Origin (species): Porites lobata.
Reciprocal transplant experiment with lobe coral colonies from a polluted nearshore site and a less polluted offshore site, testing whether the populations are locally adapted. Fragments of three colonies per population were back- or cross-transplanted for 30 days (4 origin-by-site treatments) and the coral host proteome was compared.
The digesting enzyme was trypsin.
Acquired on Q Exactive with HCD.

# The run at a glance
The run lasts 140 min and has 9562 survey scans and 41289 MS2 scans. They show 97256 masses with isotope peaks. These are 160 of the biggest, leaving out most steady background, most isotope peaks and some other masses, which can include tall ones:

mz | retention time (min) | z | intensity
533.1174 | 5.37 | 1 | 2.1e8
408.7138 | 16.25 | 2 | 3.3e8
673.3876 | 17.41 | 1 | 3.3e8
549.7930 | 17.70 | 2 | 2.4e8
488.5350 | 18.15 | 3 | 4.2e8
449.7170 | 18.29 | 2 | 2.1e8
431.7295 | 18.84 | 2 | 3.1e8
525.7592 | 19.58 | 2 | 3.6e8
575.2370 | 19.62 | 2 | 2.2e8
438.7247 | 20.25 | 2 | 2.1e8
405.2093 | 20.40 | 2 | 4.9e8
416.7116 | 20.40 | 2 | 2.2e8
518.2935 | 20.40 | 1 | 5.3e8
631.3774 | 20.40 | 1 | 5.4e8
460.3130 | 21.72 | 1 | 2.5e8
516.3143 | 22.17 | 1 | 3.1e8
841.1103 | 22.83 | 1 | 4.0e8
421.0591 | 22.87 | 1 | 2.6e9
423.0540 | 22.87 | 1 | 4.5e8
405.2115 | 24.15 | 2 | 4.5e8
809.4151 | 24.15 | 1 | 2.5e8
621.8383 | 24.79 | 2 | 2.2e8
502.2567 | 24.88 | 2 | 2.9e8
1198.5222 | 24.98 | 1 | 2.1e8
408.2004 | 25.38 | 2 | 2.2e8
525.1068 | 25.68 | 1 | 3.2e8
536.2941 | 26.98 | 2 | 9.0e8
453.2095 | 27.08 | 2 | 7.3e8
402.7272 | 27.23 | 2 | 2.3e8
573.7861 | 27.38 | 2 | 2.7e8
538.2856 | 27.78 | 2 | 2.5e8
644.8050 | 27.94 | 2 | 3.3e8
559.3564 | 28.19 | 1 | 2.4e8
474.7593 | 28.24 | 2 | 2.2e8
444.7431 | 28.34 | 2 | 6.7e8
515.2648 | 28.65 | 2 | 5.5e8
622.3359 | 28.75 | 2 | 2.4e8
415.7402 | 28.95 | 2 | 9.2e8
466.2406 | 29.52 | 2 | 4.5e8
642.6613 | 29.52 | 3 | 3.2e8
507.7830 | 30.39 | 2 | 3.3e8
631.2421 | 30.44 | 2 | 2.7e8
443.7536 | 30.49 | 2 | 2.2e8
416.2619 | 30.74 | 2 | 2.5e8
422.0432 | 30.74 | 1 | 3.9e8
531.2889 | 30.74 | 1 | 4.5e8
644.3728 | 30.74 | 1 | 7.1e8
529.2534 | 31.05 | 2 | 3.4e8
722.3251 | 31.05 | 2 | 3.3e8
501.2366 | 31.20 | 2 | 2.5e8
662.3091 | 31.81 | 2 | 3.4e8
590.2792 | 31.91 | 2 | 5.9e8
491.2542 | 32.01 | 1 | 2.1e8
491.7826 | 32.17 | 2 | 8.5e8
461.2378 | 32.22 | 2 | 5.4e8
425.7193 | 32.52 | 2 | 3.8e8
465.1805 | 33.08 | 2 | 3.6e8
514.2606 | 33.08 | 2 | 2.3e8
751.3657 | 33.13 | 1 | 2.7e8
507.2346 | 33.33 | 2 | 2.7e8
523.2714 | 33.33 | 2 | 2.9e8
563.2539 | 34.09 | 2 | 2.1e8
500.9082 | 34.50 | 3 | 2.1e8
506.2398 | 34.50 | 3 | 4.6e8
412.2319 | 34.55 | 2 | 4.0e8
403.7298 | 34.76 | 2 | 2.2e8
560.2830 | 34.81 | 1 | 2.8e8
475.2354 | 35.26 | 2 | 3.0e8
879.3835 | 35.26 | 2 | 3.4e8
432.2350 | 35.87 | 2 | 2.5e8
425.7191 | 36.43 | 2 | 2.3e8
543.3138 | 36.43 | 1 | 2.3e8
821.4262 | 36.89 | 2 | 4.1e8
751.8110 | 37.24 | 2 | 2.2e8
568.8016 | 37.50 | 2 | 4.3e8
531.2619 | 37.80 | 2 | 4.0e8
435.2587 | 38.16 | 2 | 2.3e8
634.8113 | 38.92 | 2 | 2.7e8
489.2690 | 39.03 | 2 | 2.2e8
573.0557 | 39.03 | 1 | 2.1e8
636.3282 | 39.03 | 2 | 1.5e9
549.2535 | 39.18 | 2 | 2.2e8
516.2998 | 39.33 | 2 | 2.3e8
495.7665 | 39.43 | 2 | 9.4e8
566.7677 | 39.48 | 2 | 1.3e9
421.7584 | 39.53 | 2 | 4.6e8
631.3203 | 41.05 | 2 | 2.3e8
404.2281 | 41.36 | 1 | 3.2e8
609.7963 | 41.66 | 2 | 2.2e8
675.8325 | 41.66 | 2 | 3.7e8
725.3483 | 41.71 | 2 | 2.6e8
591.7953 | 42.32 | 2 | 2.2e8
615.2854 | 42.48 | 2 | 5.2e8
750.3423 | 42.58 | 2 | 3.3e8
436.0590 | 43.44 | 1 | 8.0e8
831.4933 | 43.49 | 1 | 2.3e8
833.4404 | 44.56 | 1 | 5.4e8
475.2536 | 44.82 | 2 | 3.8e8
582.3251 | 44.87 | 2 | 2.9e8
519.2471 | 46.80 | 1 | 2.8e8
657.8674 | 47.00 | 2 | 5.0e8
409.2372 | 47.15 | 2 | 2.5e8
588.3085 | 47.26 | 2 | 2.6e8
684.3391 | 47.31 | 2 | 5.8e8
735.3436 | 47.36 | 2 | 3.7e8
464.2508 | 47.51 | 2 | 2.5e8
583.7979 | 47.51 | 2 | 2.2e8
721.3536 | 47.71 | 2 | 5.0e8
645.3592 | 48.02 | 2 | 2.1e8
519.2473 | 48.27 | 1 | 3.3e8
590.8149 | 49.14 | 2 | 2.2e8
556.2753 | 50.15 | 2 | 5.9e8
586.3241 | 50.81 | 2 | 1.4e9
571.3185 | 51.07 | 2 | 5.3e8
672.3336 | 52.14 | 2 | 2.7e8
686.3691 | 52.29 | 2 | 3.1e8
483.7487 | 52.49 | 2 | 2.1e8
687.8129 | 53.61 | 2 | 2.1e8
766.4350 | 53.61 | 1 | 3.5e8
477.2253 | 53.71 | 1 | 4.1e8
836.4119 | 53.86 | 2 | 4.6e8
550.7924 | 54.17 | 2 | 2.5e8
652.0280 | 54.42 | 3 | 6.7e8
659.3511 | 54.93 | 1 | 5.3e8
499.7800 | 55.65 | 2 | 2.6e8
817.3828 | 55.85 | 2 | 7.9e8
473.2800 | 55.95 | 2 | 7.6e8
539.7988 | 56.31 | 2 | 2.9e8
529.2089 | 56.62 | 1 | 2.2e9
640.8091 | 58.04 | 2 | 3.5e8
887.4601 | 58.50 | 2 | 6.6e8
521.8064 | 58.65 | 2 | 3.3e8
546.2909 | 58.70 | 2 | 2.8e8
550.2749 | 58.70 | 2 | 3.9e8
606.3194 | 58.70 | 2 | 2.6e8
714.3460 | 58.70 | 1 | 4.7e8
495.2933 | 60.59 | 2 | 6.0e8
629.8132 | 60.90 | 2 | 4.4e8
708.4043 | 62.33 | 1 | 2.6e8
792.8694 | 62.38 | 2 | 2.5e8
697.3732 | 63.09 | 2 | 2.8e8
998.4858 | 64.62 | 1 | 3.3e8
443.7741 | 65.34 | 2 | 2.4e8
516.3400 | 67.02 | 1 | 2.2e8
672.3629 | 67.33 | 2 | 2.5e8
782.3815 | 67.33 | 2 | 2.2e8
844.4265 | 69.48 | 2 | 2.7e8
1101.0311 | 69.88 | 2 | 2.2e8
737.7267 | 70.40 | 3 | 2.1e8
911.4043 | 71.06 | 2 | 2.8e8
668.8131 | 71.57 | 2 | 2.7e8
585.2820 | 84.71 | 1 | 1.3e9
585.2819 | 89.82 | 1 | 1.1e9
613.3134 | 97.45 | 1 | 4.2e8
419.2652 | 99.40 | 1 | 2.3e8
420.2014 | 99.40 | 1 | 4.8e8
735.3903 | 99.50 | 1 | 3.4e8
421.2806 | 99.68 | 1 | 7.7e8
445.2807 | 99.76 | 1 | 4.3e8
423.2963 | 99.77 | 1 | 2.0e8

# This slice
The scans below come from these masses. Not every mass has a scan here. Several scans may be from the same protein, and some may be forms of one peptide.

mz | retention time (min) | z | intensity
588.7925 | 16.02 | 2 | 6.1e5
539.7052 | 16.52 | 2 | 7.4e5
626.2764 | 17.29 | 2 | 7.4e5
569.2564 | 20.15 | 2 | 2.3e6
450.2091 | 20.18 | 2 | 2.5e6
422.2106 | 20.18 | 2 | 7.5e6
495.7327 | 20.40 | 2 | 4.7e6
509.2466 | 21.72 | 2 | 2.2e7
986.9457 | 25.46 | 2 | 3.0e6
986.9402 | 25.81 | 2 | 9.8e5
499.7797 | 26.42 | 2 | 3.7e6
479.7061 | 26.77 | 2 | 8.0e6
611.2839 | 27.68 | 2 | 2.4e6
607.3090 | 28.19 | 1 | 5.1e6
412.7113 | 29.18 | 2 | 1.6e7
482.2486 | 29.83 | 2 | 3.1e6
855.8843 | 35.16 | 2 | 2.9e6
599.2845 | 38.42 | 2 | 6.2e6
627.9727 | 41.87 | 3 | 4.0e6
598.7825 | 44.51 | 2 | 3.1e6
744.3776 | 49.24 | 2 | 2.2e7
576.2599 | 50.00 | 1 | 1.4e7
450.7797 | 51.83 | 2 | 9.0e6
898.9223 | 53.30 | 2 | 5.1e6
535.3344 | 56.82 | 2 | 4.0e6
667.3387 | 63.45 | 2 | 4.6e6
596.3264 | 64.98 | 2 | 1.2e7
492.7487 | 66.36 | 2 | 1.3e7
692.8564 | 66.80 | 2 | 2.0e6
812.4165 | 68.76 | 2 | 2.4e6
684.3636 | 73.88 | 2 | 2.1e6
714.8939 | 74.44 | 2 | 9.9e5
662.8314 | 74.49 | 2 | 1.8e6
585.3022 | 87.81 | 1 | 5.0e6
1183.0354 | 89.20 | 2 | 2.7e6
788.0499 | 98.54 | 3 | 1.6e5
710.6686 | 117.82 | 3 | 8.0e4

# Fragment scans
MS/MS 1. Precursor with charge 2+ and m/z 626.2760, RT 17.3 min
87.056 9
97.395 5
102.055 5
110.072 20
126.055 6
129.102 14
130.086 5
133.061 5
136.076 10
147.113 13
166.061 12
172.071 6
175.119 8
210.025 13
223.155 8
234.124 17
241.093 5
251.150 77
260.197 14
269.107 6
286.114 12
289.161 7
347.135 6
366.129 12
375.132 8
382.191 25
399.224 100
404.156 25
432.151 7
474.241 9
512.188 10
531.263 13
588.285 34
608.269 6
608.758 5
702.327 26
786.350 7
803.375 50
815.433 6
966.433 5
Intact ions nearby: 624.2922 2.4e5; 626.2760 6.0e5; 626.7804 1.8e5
Match: GGNGYTNGGGGAGGR (confidence 98%)
From: a variant or close relative of Tenascin-X (PLOB_00004707, A0ABN8N8Y5)
Fragment assignments:
a2+ 87.056
imm. Y 136.076
internal-GGG 172.071
y1+ 175.119
b4+ 286.114
y3+ 289.161
b5-NH3+ 432.151
y6+ 474.241
y7+ 531.263
y8+ 588.285
y9+ 702.327
y10-NH3+ 786.350
y10+ 803.375
y11+ 966.433

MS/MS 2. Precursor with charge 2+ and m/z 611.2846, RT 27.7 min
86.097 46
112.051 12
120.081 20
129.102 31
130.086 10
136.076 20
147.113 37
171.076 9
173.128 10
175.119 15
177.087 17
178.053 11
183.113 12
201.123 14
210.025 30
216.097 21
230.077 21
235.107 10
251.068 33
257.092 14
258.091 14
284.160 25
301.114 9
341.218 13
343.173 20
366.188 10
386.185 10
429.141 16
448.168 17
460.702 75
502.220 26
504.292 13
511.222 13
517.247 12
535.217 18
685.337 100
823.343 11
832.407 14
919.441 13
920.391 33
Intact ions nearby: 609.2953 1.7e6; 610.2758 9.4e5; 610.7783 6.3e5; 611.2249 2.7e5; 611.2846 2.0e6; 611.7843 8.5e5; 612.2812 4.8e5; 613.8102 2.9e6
Match: GGDASFPAGGGGGGR isolated at M+2 (confidence 80%) or none of these (confidence 20%)
From: Tenascin-X (PLOB_00004707, A0ABN8N8Y5), if the peptide is right
Fragment assignments:
imm. F 120.081
y1+ 175.119
b3+ 230.077
b4+ 301.114
y9++ 343.173
y7+ 517.247
b6+ 535.217
y9+ 685.337
y10+ 832.407
y11+ 919.441

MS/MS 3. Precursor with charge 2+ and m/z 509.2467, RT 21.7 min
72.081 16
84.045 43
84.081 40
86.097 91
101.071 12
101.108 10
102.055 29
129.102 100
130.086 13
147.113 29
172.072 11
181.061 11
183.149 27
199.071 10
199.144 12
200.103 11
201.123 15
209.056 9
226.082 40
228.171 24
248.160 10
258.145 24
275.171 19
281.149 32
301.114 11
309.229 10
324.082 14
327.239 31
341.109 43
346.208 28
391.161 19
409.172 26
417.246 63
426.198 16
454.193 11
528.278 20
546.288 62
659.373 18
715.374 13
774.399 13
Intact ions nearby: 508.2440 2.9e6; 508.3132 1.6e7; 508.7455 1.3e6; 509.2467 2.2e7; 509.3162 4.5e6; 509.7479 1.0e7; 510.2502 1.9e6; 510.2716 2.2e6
Match: ENDIEELR (confidence 90%)
From: Uncharacterized protein (PLOB_00047132, A0ABN8PRV5)
Fragment assignments:
imm. E-H2O 84.045
imm. L/I 86.097
a1+ 102.055
b2-H2O+ 226.082
b3-H2O+ 341.109
y3+ 417.246
b4-H2O+ 454.193
y4-H2O+ 528.278
y4+ 546.288
y5+ 659.373
y6+ 774.399

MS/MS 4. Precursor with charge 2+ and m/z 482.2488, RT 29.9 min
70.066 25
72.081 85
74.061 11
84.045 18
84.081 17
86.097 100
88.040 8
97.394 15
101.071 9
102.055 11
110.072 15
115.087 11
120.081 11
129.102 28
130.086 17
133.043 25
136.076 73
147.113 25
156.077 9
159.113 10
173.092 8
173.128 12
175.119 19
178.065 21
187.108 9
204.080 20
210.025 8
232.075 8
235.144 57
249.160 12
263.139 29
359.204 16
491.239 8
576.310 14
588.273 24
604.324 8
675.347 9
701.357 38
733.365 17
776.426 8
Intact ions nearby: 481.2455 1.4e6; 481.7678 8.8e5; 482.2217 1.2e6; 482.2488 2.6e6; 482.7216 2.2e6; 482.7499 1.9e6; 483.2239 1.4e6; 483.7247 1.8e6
Match: VYINDSPR (confidence 95%)
From: Tenascin-X (PLOB_00004707, A0ABN8N8Y5)
Fragment assignments:
imm. P 70.066
imm. V 72.081
imm. L/I 86.097
imm. D 88.040
imm. Y 136.076
y1+ 175.119
a2+ 235.144
b2+ 263.139
y3+ 359.204
y5+ 588.273
y6+ 701.357

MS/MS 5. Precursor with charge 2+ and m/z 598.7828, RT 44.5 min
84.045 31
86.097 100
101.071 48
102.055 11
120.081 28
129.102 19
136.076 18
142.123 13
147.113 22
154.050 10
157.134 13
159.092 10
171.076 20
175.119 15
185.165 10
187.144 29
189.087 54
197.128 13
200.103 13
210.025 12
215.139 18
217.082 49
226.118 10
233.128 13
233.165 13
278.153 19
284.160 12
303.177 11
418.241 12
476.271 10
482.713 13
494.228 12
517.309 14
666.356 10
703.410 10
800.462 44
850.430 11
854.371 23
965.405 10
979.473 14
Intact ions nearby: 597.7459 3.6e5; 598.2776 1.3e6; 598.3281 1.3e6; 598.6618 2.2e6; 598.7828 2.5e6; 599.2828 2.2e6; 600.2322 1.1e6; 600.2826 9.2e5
Match: LTQSSWTDMK (confidence 99%)
From: Fibrinogen C-terminal domain-containing protein (PLOB_00045623, A0ABN8N4N7)
Fragment assignments:
imm. Q-NH3 84.045
imm. L/I 86.097
imm. Q 101.071
y1-H2O+ 129.102
y1+ 147.113
imm. W 159.092
a2+ 187.144
b2-H2O+ 197.128
b2+ 215.139
y2+ 278.153
y8-H2O++ 482.713
y4+ 494.228
y7+ 854.371
y8-NH3+ 965.405

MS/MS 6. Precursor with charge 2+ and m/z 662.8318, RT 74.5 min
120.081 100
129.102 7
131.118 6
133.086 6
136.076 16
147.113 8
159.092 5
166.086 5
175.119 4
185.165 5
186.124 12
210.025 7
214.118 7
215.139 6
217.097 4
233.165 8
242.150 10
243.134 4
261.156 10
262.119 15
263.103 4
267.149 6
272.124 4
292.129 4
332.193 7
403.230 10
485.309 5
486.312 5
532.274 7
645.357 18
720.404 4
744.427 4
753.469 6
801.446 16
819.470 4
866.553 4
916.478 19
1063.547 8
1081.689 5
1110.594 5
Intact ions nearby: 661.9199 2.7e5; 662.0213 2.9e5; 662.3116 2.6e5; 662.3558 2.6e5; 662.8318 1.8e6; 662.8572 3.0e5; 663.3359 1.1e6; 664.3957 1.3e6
Match: GGFFDGVLEAAGGK (confidence 99%)
From: Tenascin-X (PLOB_00004707, A0ABN8N8Y5)
Fragment assignments:
imm. F 120.081
y1-H2O+ 129.102
y1+ 147.113
y2-H2O+ 186.124
internal-LE-CO 215.139
internal-LE 243.134
y3+ 261.156
b3+ 262.119
internal-FD 263.103
internal-DGV 272.124
y4+ 332.193
y5+ 403.230
y6+ 532.274
y7+ 645.357
y8+ 744.427
y9+ 801.446
y10+ 916.478
y11+ 1063.547

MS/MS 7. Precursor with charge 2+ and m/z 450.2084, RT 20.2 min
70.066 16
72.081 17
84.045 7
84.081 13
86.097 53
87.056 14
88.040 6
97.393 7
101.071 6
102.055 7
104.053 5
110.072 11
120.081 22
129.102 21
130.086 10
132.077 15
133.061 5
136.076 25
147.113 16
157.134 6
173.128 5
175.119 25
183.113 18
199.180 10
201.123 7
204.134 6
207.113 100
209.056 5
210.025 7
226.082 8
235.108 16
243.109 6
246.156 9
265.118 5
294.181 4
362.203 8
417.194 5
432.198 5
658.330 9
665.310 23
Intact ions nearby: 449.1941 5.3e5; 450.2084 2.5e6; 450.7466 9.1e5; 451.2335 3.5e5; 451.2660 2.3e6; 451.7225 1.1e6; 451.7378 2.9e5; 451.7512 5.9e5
Match: SFSTDGTGK (confidence 99%)
From: Tenascin-X (PLOB_00004707, A0ABN8N8Y5)
Fragment assignments:
imm. K-NH3 84.081
imm. D 88.040
imm. F 120.081
y1-H2O+ 129.102
y1-NH3+ 130.086
y1+ 147.113
y2+ 204.134
a2+ 207.113
b2+ 235.108
y4+ 362.203
y7+ 665.310

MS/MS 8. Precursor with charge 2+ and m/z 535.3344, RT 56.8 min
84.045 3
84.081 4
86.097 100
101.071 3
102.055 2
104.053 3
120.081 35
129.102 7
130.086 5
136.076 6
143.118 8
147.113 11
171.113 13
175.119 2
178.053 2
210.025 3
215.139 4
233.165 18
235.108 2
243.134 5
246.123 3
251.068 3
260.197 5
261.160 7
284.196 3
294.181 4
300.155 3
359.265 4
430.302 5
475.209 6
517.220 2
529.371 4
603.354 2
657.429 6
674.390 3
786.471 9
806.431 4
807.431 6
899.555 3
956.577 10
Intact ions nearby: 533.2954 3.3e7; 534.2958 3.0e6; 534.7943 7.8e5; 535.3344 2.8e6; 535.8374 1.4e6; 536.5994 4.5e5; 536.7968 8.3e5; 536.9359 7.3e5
Match: IGLEQVAVIK (confidence 99%)
From: Dipeptidase (PLOB_00019477, A0ABN8RF74)
Fragment assignments:
imm. E-H2O 84.045
imm. K-NH3 84.081
imm. L/I 86.097
imm. Q 101.071
imm. E 102.055
y1-H2O+ 129.102
y1-NH3+ 130.086
a2+ 143.118
y1+ 147.113
b2+ 171.113
internal-LE-CO 215.139
internal-LE 243.134
y2+ 260.197
b3+ 284.196
internal-GLE 300.155
y3+ 359.265
y4+ 430.302
y5+ 529.371
y6+ 657.429
y7+ 786.471
y8+ 899.555
y9+ 956.577

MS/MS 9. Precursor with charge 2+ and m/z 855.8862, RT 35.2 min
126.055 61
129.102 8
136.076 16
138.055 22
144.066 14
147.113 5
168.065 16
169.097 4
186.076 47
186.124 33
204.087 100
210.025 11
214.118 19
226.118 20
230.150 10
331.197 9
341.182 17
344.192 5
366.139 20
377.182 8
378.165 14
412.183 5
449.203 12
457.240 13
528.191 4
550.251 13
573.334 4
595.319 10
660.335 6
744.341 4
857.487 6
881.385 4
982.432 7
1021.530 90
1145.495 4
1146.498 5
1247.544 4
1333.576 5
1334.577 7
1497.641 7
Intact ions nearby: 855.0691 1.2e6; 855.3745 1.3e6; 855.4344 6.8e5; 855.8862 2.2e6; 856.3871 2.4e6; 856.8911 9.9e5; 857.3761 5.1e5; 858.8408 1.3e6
Match: NVYSTYTSDQTSSEK isolated at M+1 (confidence 85%) or none of these (confidence 15%)
From: Fibrinogen C-terminal domain-containing protein (PLOB_00045623, A0ABN8N4N7)
Fragment assignments:
y1-H2O+ 129.102
imm. Y 136.076
y1+ 147.113
a2+ 186.124
b2+ 214.118
b3+ 377.182
y8+ 881.385
y9+ 982.432
y10+ 1145.495
y10+ isotope 1146.498
y12+ 1333.576
y12+ isotope 1334.577

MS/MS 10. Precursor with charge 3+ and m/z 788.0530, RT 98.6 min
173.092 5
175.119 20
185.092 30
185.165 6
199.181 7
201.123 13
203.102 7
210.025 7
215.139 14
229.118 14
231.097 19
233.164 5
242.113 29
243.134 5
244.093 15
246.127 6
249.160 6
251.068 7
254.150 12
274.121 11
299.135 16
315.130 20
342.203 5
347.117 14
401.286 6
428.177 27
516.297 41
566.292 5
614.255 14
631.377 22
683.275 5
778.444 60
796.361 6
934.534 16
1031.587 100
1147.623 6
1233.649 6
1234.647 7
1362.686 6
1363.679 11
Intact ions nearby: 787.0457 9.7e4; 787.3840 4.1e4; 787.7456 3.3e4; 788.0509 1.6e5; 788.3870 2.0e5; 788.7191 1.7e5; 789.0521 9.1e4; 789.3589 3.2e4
Match: (+42.01)-AAGGEWC(+57.02)LIESDPGVFTELIR (confidence 99%)
From: Ubiquitin carboxyl-terminal hydrolase (PLOB_00001029, A0ABN8N454)
Fragment assignments:
y1+ 175.119
b2+ 185.092
internal-TE-CO 203.102
internal-IE-CO 215.139
internal-TE 231.097
b3+ 242.113
internal-IE 243.134
internal-GGE 244.093
internal-C(+57.02)L-CO 246.127
internal-PGV 254.150
internal-C(+57.02)L 274.121
b4+ 299.135
internal-AGGE 315.130
internal-WC(+57.02) 347.117
y3+ 401.286
b5+ 428.177
y9++ 516.297
b6+ 614.255
y5+ 631.377
y6+ 778.444
y8+ 934.534
y9+ 1031.587
y11+ 1233.649
y11+ isotope 1234.647
y12+ 1362.686

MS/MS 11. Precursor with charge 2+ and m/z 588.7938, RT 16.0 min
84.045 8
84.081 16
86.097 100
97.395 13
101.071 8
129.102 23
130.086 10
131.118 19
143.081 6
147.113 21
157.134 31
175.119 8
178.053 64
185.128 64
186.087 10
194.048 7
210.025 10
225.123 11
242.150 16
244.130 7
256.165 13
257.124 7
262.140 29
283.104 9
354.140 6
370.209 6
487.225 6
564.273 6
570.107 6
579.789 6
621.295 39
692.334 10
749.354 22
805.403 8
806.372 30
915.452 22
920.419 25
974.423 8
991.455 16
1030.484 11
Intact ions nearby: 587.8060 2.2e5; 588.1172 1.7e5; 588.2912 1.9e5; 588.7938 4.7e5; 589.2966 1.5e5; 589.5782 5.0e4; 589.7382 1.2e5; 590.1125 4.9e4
Match: IAANGGAGSTNSR isolated at M+1 (confidence 99%)
From: Tenascin-X (PLOB_00004707, A0ABN8N8Y5)
Fragment assignments:
imm. L/I 86.097
internal-AA 143.081
a2+ 157.134
y1+ 175.119
b2+ 185.128
internal-AN 186.087
b3+ 256.165
internal-AAN 257.124
b4+ 370.209
y11-H2O++ 487.225
y5+ 564.273
y6+ 621.295
y7+ 692.334
y8+ 749.354
y9+ 806.372
y10+ 920.419
y11-NH3+ 974.423
y11+ 991.455

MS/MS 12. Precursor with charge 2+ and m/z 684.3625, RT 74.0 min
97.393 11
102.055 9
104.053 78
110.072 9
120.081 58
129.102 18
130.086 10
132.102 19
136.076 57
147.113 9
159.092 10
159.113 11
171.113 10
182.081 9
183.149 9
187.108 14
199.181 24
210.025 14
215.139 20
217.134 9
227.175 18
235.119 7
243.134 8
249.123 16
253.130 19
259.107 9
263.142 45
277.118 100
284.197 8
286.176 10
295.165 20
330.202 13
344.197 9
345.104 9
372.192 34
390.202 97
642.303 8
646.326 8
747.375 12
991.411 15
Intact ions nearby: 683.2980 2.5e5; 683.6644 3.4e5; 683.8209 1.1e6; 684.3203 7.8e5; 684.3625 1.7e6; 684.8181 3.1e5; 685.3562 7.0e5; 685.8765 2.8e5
Match: not identified

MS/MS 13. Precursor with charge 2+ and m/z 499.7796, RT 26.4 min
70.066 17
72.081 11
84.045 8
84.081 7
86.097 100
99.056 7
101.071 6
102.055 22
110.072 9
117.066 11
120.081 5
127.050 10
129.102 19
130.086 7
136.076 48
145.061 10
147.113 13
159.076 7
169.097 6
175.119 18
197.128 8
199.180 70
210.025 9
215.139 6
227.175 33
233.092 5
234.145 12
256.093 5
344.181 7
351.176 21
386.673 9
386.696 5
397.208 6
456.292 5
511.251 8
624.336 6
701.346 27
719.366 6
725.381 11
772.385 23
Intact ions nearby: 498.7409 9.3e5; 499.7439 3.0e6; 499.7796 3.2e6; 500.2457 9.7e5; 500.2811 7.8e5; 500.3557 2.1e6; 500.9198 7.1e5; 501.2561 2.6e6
Match: IIAPAEQEK (confidence 90%)
From: SH3 domain-containing protein (PLOB_00041160, A0ABN8PF50)
Fragment assignments:
imm. P 70.066
imm. E-H2O 84.045
imm. K-NH3 84.081
imm. L/I 86.097
imm. Q 101.071
imm. E 102.055
y1-H2O+ 129.102
y1-NH3+ 130.086
y1+ 147.113
internal-AP 169.097
a2+ 199.180
b2+ 227.175
y6++ 351.176
y7++ 386.696
y6+ 701.346
y7+ 772.385
Further peaks fit a co-eluting peptide: GSETLNYSK (2+), giving b2+ 145.061, y2+ 234.145, y3+ 397.208, y4+ 511.251, y5+ 624.336, y6+ 725.381

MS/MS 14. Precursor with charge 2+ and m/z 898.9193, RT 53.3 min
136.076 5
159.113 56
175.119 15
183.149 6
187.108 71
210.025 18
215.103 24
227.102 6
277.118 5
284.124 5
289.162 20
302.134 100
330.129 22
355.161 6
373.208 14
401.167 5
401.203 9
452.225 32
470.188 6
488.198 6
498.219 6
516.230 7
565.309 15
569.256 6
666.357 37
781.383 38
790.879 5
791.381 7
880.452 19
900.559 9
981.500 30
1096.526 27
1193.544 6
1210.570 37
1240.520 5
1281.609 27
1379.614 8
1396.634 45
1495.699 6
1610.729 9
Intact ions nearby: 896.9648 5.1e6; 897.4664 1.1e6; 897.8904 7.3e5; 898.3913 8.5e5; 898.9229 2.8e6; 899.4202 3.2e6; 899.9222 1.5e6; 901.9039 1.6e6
Match: SVDVDANDTVDTLYNR (confidence 99%)
From: 10-formyltetrahydrofolate dehydrogenase (PLOB_00020368, A0ABN8RGF8)
Fragment assignments:
imm. Y 136.076
a2+ 159.113
y1+ 175.119
b2+ 187.108
internal-VD 215.103
b3-H2O+ 284.124
y2+ 289.162
b3+ 302.134
internal-DVD 330.129
a4+ 373.208
internal-DVDA 401.167
b4+ 401.203
y3+ 452.225
b5-H2O+ 498.219
b5+ 516.230
y4+ 565.309
b6-H2O+ 569.256
y5+ 666.357
y6+ 781.383
y7+ 880.452
y8+ 981.500
y9+ 1096.526
y10-NH3+ 1193.544
y10+ 1210.570
y11+ 1281.609
y12-NH3+ 1379.614
y12+ 1396.634
y13+ 1495.699
y14+ 1610.729

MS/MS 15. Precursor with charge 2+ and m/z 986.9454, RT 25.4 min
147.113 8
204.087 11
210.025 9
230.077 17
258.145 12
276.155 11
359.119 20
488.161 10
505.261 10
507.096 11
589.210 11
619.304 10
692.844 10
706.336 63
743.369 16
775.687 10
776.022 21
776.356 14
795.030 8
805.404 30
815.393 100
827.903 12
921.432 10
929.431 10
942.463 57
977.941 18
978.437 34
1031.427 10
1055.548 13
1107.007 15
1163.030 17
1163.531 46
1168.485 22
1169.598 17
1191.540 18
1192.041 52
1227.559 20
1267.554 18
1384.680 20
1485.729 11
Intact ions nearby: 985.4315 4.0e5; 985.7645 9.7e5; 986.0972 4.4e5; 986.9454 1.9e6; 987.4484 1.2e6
Match: DNEETSQNIHVSNTQEK (confidence 99%)
From: Ras-related protein Rab-10 (PLOB_00005036, A0ABN8SEZ5)
Fragment assignments:
y1+ 147.113
b2+ 230.077
y2-H2O+ 258.145
y2+ 276.155
b3+ 359.119
b4+ 488.161
y4+ 505.261
b5+ 589.210
y5+ 619.304
y12++ 692.844
y6+ 706.336
y13++ 743.369
y7+ 805.404
y16++ 929.431
y8+ 942.463
prec-H2O++ 977.941
prec-NH3++ 978.437
b9+ 1031.427
y9+ 1055.548
b10+ 1168.485
y10+ 1169.598
b11+ 1267.554
y12+ 1384.680
y13+ 1485.729

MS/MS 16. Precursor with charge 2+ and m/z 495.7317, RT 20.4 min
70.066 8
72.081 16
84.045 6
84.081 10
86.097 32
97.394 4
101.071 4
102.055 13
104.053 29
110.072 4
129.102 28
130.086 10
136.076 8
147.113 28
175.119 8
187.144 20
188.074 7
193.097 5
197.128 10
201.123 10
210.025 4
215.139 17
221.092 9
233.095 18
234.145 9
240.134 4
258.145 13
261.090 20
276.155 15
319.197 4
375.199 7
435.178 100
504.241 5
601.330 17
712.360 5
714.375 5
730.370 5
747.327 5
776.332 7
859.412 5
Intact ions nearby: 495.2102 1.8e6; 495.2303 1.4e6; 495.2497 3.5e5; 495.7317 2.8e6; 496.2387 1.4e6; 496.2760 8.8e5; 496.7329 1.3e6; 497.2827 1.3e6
Match: MEEPNATAK (confidence 99%)
From: OTU domain-containing protein (PLOB_00043060, A0ABN8N1H7)
Fragment assignments:
imm. P 70.066
imm. E-H2O 84.045
imm. K-NH3 84.081
imm. E 102.055
imm. M 104.053
y1-H2O+ 129.102
y1-NH3+ 130.086
y1+ 147.113
y2-NH3+ 201.123
a2+ 233.095
b2+ 261.090
y3+ 319.197
y6+ 601.330
y7-H2O+ 712.360
y7+ 730.370
y8+ 859.412

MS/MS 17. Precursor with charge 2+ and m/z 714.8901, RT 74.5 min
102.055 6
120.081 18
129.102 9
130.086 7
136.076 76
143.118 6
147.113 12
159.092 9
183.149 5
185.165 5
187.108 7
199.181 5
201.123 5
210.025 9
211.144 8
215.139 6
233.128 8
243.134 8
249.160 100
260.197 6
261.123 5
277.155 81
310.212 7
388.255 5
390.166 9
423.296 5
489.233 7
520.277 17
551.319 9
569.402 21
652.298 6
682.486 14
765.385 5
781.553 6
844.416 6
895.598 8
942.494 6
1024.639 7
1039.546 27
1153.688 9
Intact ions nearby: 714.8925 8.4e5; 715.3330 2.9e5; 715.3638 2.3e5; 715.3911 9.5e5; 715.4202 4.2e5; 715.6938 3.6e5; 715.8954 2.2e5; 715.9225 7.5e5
Match: IYLPYEVYLQK (confidence 98%)
From: Tenascin-X (PLOB_00004707, A0ABN8N8Y5)
Fragment assignments:
imm. E 102.055
y1-H2O+ 129.102
y1-NH3+ 130.086
imm. Y 136.076
y1+ 147.113
internal-LP-CO 183.149
internal-LP 211.144
internal-PY-CO 233.128
a2+ 249.160
internal-PY 261.123
b2+ 277.155
y3+ 388.255
internal-PYE 390.166
internal-PYEV 489.233
y8++ 520.277
y4+ 551.319
internal-PYEVY 652.298
internal-PYEVYL 765.385
y7+ 942.494
y8+ 1039.546

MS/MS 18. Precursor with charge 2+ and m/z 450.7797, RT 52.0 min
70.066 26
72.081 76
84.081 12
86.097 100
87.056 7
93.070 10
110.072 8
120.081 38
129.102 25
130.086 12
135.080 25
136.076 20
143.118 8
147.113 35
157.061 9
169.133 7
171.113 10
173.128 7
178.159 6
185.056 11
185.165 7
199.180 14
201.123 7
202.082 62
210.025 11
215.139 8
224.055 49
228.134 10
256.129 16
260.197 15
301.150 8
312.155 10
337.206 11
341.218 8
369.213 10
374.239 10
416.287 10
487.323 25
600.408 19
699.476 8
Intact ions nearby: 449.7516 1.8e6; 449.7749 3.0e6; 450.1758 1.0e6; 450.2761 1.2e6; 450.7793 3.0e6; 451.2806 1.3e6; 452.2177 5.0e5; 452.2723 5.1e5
Match: NSLVNILK (confidence 60%) or NSVLNILK (confidence 5%) or none of these (confidence 35%)
These differ by one swap of neighbours.
From: SAM domain-containing protein (PLOB_00046265, A0ABN8PNX4), if the peptide is right
Fragment assignments (best match):
imm. V 72.081
imm. K-NH3 84.081
imm. L/I 86.097
a1+ 87.056
y1-H2O+ 129.102
y1-NH3+ 130.086
y1+ 147.113
internal-SL-CO 173.128
b2-NH3+ 185.056
internal-SL 201.123
b2+ 202.082
internal-NI 228.134
y2+ 260.197
internal-NIL 341.218
y4+ 487.323
y6+ 699.476

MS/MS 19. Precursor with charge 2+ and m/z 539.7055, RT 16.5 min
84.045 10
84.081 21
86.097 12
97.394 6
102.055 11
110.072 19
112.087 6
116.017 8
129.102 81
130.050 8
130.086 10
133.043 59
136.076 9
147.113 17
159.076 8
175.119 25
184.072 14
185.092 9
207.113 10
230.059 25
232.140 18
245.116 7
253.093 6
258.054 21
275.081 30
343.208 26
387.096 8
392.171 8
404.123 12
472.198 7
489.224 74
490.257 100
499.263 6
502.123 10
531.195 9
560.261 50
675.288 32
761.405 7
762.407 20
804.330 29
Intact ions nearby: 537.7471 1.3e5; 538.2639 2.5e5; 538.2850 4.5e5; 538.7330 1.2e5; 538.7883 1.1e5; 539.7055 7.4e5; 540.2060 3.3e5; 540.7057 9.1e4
Match: C(+57.02)NEDAPC(+57.02)GR (confidence 99%)
From: Uncharacterized protein (PLOB_00021616, A0ABN8RM43)
Fragment assignments:
imm. E-H2O 84.045
imm. E 102.055
imm. R-NH3 112.087
a1+ 133.043
y1+ 175.119
y2+ 232.140
y4++ 245.116
b2-NH3+ 258.054
b2+ 275.081
b3-NH3+ 387.096
y3+ 392.171
b3+ 404.123
y4-NH3+ 472.198
y4+ 489.224
b4-NH3+ 502.123
prec-NH3++ 531.195
y5+ 560.261
y6+ 675.288
y7+ 804.330

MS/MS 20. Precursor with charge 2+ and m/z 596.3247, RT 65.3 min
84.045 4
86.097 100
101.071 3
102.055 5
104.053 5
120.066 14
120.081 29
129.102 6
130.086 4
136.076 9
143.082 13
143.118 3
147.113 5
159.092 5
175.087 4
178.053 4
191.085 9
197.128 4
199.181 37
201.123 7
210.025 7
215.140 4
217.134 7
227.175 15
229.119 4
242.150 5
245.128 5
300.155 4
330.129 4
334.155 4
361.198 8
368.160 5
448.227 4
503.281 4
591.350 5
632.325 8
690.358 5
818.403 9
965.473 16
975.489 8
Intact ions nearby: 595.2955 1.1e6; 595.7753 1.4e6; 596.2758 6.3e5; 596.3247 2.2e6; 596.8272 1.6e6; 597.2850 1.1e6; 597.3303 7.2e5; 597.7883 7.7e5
Match: IIFWEEQVK (confidence 99%)
From: N-acetylglucosamine-6-phosphate deacetylase (PLOB_00043082, A0ABN8N1I2)
Fragment assignments:
imm. E-H2O 84.045
imm. L/I 86.097
imm. Q 101.071
imm. E 102.055
imm. F 120.081
y1-H2O+ 129.102
y1-NH3+ 130.086
y1+ 147.113
imm. W 159.092
a2+ 199.181
b2+ 227.175
internal-FW 334.155
y4+ 503.281
y5+ 632.325
b6+ 818.403
y7+ 965.473

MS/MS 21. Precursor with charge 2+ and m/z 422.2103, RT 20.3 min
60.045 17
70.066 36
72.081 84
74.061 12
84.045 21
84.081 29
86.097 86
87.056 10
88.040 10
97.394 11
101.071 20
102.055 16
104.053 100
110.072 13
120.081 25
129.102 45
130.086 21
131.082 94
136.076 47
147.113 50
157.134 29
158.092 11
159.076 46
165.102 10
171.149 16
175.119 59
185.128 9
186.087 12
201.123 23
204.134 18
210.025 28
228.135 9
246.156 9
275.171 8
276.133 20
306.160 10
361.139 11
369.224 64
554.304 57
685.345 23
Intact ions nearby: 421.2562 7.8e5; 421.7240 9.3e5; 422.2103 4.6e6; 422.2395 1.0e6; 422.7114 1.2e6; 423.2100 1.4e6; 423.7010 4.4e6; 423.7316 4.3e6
Match: SAMGQPPR (confidence 70%) or none of these (confidence 30%)
From: DUF4476 domain-containing protein (PLOB_00018402, A0ABN8RBH6), if the peptide is right
Fragment assignments:
a1+ 60.045
imm. P 70.066
imm. Q-NH3 84.045
imm. Q 101.071
imm. M 104.053
a2+ 131.082
y1-NH3+ 158.092
b2+ 159.076
y1+ 175.119
internal-GQ 186.087
y3+ 369.224
y5+ 554.304
y6+ 685.345

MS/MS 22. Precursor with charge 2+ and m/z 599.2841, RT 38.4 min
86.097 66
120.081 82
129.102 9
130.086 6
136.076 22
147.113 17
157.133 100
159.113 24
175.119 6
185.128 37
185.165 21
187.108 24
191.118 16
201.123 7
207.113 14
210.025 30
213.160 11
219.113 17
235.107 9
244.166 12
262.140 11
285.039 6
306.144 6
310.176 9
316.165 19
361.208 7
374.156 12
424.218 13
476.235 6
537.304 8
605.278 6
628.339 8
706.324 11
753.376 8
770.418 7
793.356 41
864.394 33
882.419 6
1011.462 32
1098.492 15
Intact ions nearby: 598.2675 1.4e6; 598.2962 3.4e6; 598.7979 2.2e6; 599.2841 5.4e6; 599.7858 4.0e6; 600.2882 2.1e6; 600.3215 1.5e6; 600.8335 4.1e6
Match: VSFASTEDVDK (confidence 99%)
From: 10-formyltetrahydrofolate dehydrogenase (PLOB_00020368, A0ABN8RGF8)
Fragment assignments:
imm. F 120.081
y1-H2O+ 129.102
y1-NH3+ 130.086
y1+ 147.113
a2+ 159.113
b2+ 187.108
internal-FA-CO 191.118
internal-SF-CO 207.113
internal-FA 219.113
internal-SF 235.107
y2+ 262.140
internal-SFA 306.144
b3-H2O+ 316.165
y3+ 361.208
y4+ 476.235
y5+ 605.278
y6+ 706.324
y7+ 793.356
y8+ 864.394
y9+ 1011.462
y10+ 1098.492

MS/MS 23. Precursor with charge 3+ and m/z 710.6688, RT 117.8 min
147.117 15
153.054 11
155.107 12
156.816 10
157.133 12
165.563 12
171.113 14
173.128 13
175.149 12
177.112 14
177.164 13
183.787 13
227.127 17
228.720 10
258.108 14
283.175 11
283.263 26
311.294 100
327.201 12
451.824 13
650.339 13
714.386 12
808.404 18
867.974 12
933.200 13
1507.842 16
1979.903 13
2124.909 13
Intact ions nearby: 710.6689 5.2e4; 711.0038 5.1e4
Match: unidentified

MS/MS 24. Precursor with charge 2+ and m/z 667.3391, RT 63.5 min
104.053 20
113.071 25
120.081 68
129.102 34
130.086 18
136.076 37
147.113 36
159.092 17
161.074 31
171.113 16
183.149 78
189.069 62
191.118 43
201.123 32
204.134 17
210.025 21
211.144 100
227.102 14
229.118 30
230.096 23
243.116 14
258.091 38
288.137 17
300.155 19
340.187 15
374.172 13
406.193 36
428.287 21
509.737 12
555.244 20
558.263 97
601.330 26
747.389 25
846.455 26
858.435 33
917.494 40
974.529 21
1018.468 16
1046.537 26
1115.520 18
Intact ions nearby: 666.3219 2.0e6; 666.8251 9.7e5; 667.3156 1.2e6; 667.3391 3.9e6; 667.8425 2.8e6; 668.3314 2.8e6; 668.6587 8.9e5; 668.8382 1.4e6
Match: GMVEAVDLISDGK (confidence 99%)
From: 10-formyltetrahydrofolate dehydrogenase (PLOB_00020368, A0ABN8RGF8)
Fragment assignments:
imm. M 104.053
y1-H2O+ 129.102
y1-NH3+ 130.086
y1+ 147.113
a2+ 161.074
b2+ 189.069
y2+ 204.134
b3+ 288.137
internal-VEA 300.155
y4+ 406.193
y7+ 747.389
y8+ 846.455
y9+ 917.494
y10+ 1046.537

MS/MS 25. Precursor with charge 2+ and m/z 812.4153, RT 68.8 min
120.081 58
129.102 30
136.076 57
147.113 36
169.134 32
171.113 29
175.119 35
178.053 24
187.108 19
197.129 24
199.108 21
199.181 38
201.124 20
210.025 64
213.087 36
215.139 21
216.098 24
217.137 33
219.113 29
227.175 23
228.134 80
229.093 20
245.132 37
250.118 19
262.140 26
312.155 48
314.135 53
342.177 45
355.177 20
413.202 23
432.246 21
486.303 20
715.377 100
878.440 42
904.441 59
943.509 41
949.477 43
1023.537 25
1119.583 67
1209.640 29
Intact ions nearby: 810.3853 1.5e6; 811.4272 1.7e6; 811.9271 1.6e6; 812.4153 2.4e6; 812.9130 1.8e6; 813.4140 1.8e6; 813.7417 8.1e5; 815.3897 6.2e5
Match: INNYGLAYPWAVDK (confidence 99%)
From: Tenascin-X (PLOB_00004707, A0ABN8N8Y5)
Fragment assignments:
y1-H2O+ 129.102
imm. Y 136.076
y1+ 147.113
b2+ 228.134
y2+ 262.140
b3+ 342.177
internal-PWA 355.177
y4+ 432.246
y6+ 715.377
y7+ 878.440
y8+ 949.477
y10+ 1119.583

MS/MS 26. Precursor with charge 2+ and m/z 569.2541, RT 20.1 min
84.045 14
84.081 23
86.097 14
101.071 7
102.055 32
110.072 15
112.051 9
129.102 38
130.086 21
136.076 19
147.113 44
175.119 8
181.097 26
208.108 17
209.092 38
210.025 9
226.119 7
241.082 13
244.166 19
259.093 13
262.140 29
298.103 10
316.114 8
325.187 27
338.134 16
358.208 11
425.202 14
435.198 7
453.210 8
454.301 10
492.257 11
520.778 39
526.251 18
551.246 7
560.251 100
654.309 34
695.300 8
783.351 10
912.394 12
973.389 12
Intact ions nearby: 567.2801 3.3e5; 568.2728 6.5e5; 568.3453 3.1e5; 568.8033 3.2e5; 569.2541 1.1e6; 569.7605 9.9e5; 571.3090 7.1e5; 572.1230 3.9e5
Match: QPEEGATYDK (confidence 99%)
From: 10-formyltetrahydrofolate dehydrogenase (PLOB_00020368, A0ABN8RGF8)
Fragment assignments:
imm. E-H2O 84.045
imm. K-NH3 84.081
a1+ 101.071
imm. E 102.055
y1-H2O+ 129.102
y1-NH3+ 130.086
imm. Y 136.076
y1+ 147.113
b2-H2O+ 208.108
b2-NH3+ 209.092
b2+ 226.119
internal-EE-H2O 241.082
internal-EE 259.093
y2+ 262.140
internal-EEG-H2O 298.103
internal-EEG 316.114
b3-NH3+ 338.134
y3+ 425.202
y4+ 526.251
prec-H2O++ 560.251
y6+ 654.309
b7-H2O+ 695.300
y7+ 783.351
y8+ 912.394
b9-H2O+ 973.389

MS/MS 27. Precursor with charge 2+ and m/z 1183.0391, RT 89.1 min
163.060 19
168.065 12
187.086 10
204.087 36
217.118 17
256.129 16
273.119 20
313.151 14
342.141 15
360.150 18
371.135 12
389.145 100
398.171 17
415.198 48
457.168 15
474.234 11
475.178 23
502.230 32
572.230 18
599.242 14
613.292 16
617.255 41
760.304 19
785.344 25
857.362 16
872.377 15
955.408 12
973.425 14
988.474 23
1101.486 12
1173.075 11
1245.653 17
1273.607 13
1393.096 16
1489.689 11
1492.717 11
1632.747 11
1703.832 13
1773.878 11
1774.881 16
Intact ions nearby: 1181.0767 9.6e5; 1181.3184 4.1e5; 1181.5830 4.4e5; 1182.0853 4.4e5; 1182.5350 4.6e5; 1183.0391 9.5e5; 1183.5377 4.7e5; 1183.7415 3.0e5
Match: TNM(+15.99)LEGSGTVQANGGNGYSHPTR isolated at M+1 (confidence 45%) or TNMLEGSGTVQANGGNGYSHP(+15.99)TR isolated at M+1 (confidence 10%) or none of these (confidence 45%)
Too few site-determining ions to place the modification firmly.
From: Tenascin-X (PLOB_00004707, A0ABN8N8Y5), if the peptide is right
Fragment assignments (best match):
y9+ 988.474

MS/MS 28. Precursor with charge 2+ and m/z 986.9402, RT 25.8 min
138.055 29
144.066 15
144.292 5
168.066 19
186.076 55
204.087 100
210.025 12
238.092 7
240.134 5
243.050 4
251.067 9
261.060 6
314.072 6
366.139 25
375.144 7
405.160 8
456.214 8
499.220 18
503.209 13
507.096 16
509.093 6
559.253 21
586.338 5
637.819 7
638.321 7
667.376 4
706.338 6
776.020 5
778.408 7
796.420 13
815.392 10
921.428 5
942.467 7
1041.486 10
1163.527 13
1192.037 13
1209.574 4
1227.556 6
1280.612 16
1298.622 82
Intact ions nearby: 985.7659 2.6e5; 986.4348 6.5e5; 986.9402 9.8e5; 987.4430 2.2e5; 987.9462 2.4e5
Match: DNEETSQNIHVSNTQEK (confidence 60%) or none of these (confidence 40%)
From: Ras-related protein Rab-10 (PLOB_00005036, A0ABN8SEZ5), if the peptide is right
Fragment assignments:
y6+ 706.338
y8+ 942.467
y11-NH3+ 1280.612

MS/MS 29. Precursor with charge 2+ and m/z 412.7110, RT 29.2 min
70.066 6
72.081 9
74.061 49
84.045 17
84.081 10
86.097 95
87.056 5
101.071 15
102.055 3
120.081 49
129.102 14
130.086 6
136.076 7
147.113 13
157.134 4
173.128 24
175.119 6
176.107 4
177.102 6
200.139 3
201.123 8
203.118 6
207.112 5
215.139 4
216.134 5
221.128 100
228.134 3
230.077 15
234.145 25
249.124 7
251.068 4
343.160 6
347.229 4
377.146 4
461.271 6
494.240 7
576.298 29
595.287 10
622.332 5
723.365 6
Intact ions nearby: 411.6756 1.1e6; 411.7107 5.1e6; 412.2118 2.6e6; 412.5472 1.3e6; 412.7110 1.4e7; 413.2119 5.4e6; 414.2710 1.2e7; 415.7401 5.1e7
Match: TFDNISK (confidence 99%)
From: Ras-related protein Rab-10 (PLOB_00005036, A0ABN8SEZ5)
Fragment assignments:
a1+ 74.061
imm. K-NH3 84.081
imm. L/I 86.097
imm. N 87.056
imm. F 120.081
y1-H2O+ 129.102
y1-NH3+ 130.086
y1+ 147.113
internal-IS-CO 173.128
internal-NI-CO 200.139
internal-IS 201.123
y2-H2O+ 216.134
a2+ 221.128
internal-NI 228.134
internal-DN 230.077
y2+ 234.145
b2+ 249.124
internal-DNI 343.160
y3+ 347.229
internal-FDN 377.146
y4+ 461.271
y5+ 576.298
y6+ 723.365

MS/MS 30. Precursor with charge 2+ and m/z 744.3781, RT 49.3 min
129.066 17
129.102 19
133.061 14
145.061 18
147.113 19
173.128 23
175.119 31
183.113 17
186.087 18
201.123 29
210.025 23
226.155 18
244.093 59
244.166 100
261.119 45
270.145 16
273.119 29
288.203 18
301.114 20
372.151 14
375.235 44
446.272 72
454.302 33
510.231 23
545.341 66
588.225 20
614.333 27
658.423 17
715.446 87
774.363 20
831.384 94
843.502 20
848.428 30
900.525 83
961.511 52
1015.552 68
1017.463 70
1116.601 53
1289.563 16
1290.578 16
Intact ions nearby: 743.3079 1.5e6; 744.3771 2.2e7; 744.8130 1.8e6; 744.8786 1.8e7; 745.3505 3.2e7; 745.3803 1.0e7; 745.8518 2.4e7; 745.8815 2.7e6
Match: GSSN(+0.98)PSGGGAGGSIILR (confidence 80%) or none of these (confidence 20%)
From: Tenascin-X (PLOB_00004707, A0ABN8N8Y5), if the peptide is right
Fragment assignments:
b2+ 145.061
y1+ 175.119
internal-GGA 186.087
internal-AGGS 273.119
y2+ 288.203
b7+ 588.225
y6+ 658.423
y7+ 715.446
y9+ 843.502
y10+ 900.525

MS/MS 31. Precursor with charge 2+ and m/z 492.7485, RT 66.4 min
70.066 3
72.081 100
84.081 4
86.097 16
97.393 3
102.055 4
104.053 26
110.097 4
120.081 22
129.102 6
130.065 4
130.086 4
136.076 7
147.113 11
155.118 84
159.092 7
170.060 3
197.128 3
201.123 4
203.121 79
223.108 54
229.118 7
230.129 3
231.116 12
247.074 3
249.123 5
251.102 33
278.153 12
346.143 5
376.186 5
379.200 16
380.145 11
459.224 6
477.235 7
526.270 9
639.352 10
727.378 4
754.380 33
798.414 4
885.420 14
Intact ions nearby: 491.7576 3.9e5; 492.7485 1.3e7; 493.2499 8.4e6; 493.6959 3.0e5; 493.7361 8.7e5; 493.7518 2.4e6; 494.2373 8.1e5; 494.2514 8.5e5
Match: unknown

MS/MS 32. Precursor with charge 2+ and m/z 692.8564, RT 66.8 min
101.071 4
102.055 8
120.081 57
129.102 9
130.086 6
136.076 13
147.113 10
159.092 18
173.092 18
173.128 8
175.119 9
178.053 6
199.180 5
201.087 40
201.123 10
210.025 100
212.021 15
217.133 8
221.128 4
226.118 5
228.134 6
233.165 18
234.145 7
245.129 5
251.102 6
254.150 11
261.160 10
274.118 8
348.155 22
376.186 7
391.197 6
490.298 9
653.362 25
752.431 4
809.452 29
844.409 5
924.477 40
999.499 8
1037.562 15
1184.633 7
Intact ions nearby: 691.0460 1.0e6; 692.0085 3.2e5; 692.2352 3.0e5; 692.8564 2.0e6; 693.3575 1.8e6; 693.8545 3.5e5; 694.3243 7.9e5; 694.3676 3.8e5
Match: AEFLDGVYTITR (confidence 99%)
From: Tenascin-X (PLOB_00004707, A0ABN8N8Y5)
Fragment assignments:
imm. E 102.055
imm. F 120.081
imm. Y 136.076
a2+ 173.092
y1+ 175.119
b2+ 201.087
internal-FL-CO 233.165
internal-FL 261.160
b3+ 348.155
internal-FLD 376.186
y4+ 490.298
y5+ 653.362
y6+ 752.431
y7+ 809.452
y8+ 924.477
y9+ 1037.562
y10+ 1184.633

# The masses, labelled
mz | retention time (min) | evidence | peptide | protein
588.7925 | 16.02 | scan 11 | IAANGGAGSTNSR isolated at M+1 | Tenascin-X (A0ABN8N8Y5)
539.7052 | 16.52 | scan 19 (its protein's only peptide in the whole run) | C(+57.02)NEDAPC(+57.02)GR | Uncharacterized protein (A0ABN8RM43) (rests on one peptide)
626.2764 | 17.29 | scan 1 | GGNGYTNGGGGAGGR | a variant or close relative of Tenascin-X (A0ABN8N8Y5)
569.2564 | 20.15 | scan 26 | QPEEGATYDK | 10-formyltetrahydrofolate dehydrogenase (A0ABN8RGF8)
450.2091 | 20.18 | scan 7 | SFSTDGTGK | Tenascin-X (A0ABN8N8Y5)
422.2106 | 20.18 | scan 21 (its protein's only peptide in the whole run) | SAMGQPPR (uncertain) | DUF4476 domain-containing protein (A0ABN8RBH6), if the peptide is right (rests on one peptide)
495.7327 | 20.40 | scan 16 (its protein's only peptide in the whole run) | MEEPNATAK | OTU domain-containing protein (A0ABN8N1H7) (rests on one peptide)
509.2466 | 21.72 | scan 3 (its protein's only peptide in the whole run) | ENDIEELR | Uncharacterized protein (A0ABN8PRV5) (rests on one peptide)
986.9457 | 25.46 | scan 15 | DNEETSQNIHVSNTQEK | Ras-related protein Rab-10 (A0ABN8SEZ5)
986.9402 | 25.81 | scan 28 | DNEETSQNIHVSNTQEK (uncertain) | Ras-related protein Rab-10 (A0ABN8SEZ5), if the peptide is right
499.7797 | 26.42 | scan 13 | IIAPAEQEK | SH3 domain-containing protein (A0ABN8PF50)
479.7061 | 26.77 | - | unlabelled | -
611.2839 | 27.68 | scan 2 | GGDASFPAGGGGGGR isolated at M+2 (uncertain) | Tenascin-X (A0ABN8N8Y5), if the peptide is right
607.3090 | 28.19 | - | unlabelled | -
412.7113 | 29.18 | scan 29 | TFDNISK | Ras-related protein Rab-10 (A0ABN8SEZ5)
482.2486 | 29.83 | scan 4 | VYINDSPR | Tenascin-X (A0ABN8N8Y5)
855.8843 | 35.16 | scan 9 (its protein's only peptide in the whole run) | NVYSTYTSDQTSSEK isolated at M+1 | Fibrinogen C-terminal domain-containing protein (A0ABN8N4N7) (rests on one peptide)
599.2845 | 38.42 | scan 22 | VSFASTEDVDK | 10-formyltetrahydrofolate dehydrogenase (A0ABN8RGF8)
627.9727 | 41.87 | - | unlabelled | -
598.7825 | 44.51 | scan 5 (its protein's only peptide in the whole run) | LTQSSWTDMK | Fibrinogen C-terminal domain-containing protein (A0ABN8N4N7) (rests on one peptide)
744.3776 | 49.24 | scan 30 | GSSN(+0.98)PSGGGAGGSIILR (uncertain) | Tenascin-X (A0ABN8N8Y5), if the peptide is right
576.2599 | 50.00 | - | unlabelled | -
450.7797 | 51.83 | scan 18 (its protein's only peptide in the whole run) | NSLVNILK (uncertain) | SAM domain-containing protein (A0ABN8PNX4), if the peptide is right (rests on one peptide)
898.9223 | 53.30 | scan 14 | SVDVDANDTVDTLYNR | 10-formyltetrahydrofolate dehydrogenase (A0ABN8RGF8)
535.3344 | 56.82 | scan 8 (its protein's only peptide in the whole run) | IGLEQVAVIK | Dipeptidase (A0ABN8RF74) (rests on one peptide)
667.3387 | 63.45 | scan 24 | GMVEAVDLISDGK | 10-formyltetrahydrofolate dehydrogenase (A0ABN8RGF8)
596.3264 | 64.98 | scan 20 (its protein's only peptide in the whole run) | IIFWEEQVK | N-acetylglucosamine-6-phosphate deacetylase (A0ABN8N1I2) (rests on one peptide)
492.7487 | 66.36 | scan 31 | unlabelled | -
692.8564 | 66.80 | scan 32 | AEFLDGVYTITR | Tenascin-X (A0ABN8N8Y5)
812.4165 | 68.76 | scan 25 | INNYGLAYPWAVDK | Tenascin-X (A0ABN8N8Y5)
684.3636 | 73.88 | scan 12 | unlabelled | -
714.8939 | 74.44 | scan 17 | IYLPYEVYLQK | Tenascin-X (A0ABN8N8Y5)
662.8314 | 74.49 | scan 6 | GGFFDGVLEAAGGK | Tenascin-X (A0ABN8N8Y5)
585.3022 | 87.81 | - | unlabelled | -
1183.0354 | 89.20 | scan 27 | TNM(+15.99)LEGSGTVQANGGNGYSHPTR isolated at M+1 (only a guess) | Tenascin-X (A0ABN8N8Y5), if the peptide is right
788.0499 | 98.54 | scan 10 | (+42.01)-AAGGEWC(+57.02)LIESDPGVFTELIR | Ubiquitin carboxyl-terminal hydrolase (A0ABN8N454)
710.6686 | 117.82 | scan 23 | unlabelled | -

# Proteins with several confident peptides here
- Scans 1, 4, 6, 7, 11, 17, 25 and 32: 8 peptides of Tenascin-X (PLOB_00004707, A0ABN8N8Y5) or of its close relatives. Scans 2, 27 and 30 may belong here too.
- Scans 5 and 9: 2 peptides of Fibrinogen C-terminal domain-containing protein (PLOB_00045623, A0ABN8N4N7). These scans cover residues 107-121 and 184-193 of its 277 residues.
- Scans 14, 22, 24 and 26: 4 peptides of 10-formyltetrahydrofolate dehydrogenase (PLOB_00020368, A0ABN8RGF8). These scans cover residues 179-194, 203-215, 221-230 and 480-490 of its 929 residues.
- Scans 15 and 29: 2 peptides of Ras-related protein Rab-10 (PLOB_00005036, A0ABN8SEZ5). These scans cover residues 96-102 and 178-194 of its 199 residues. Scan 28 may belong here too.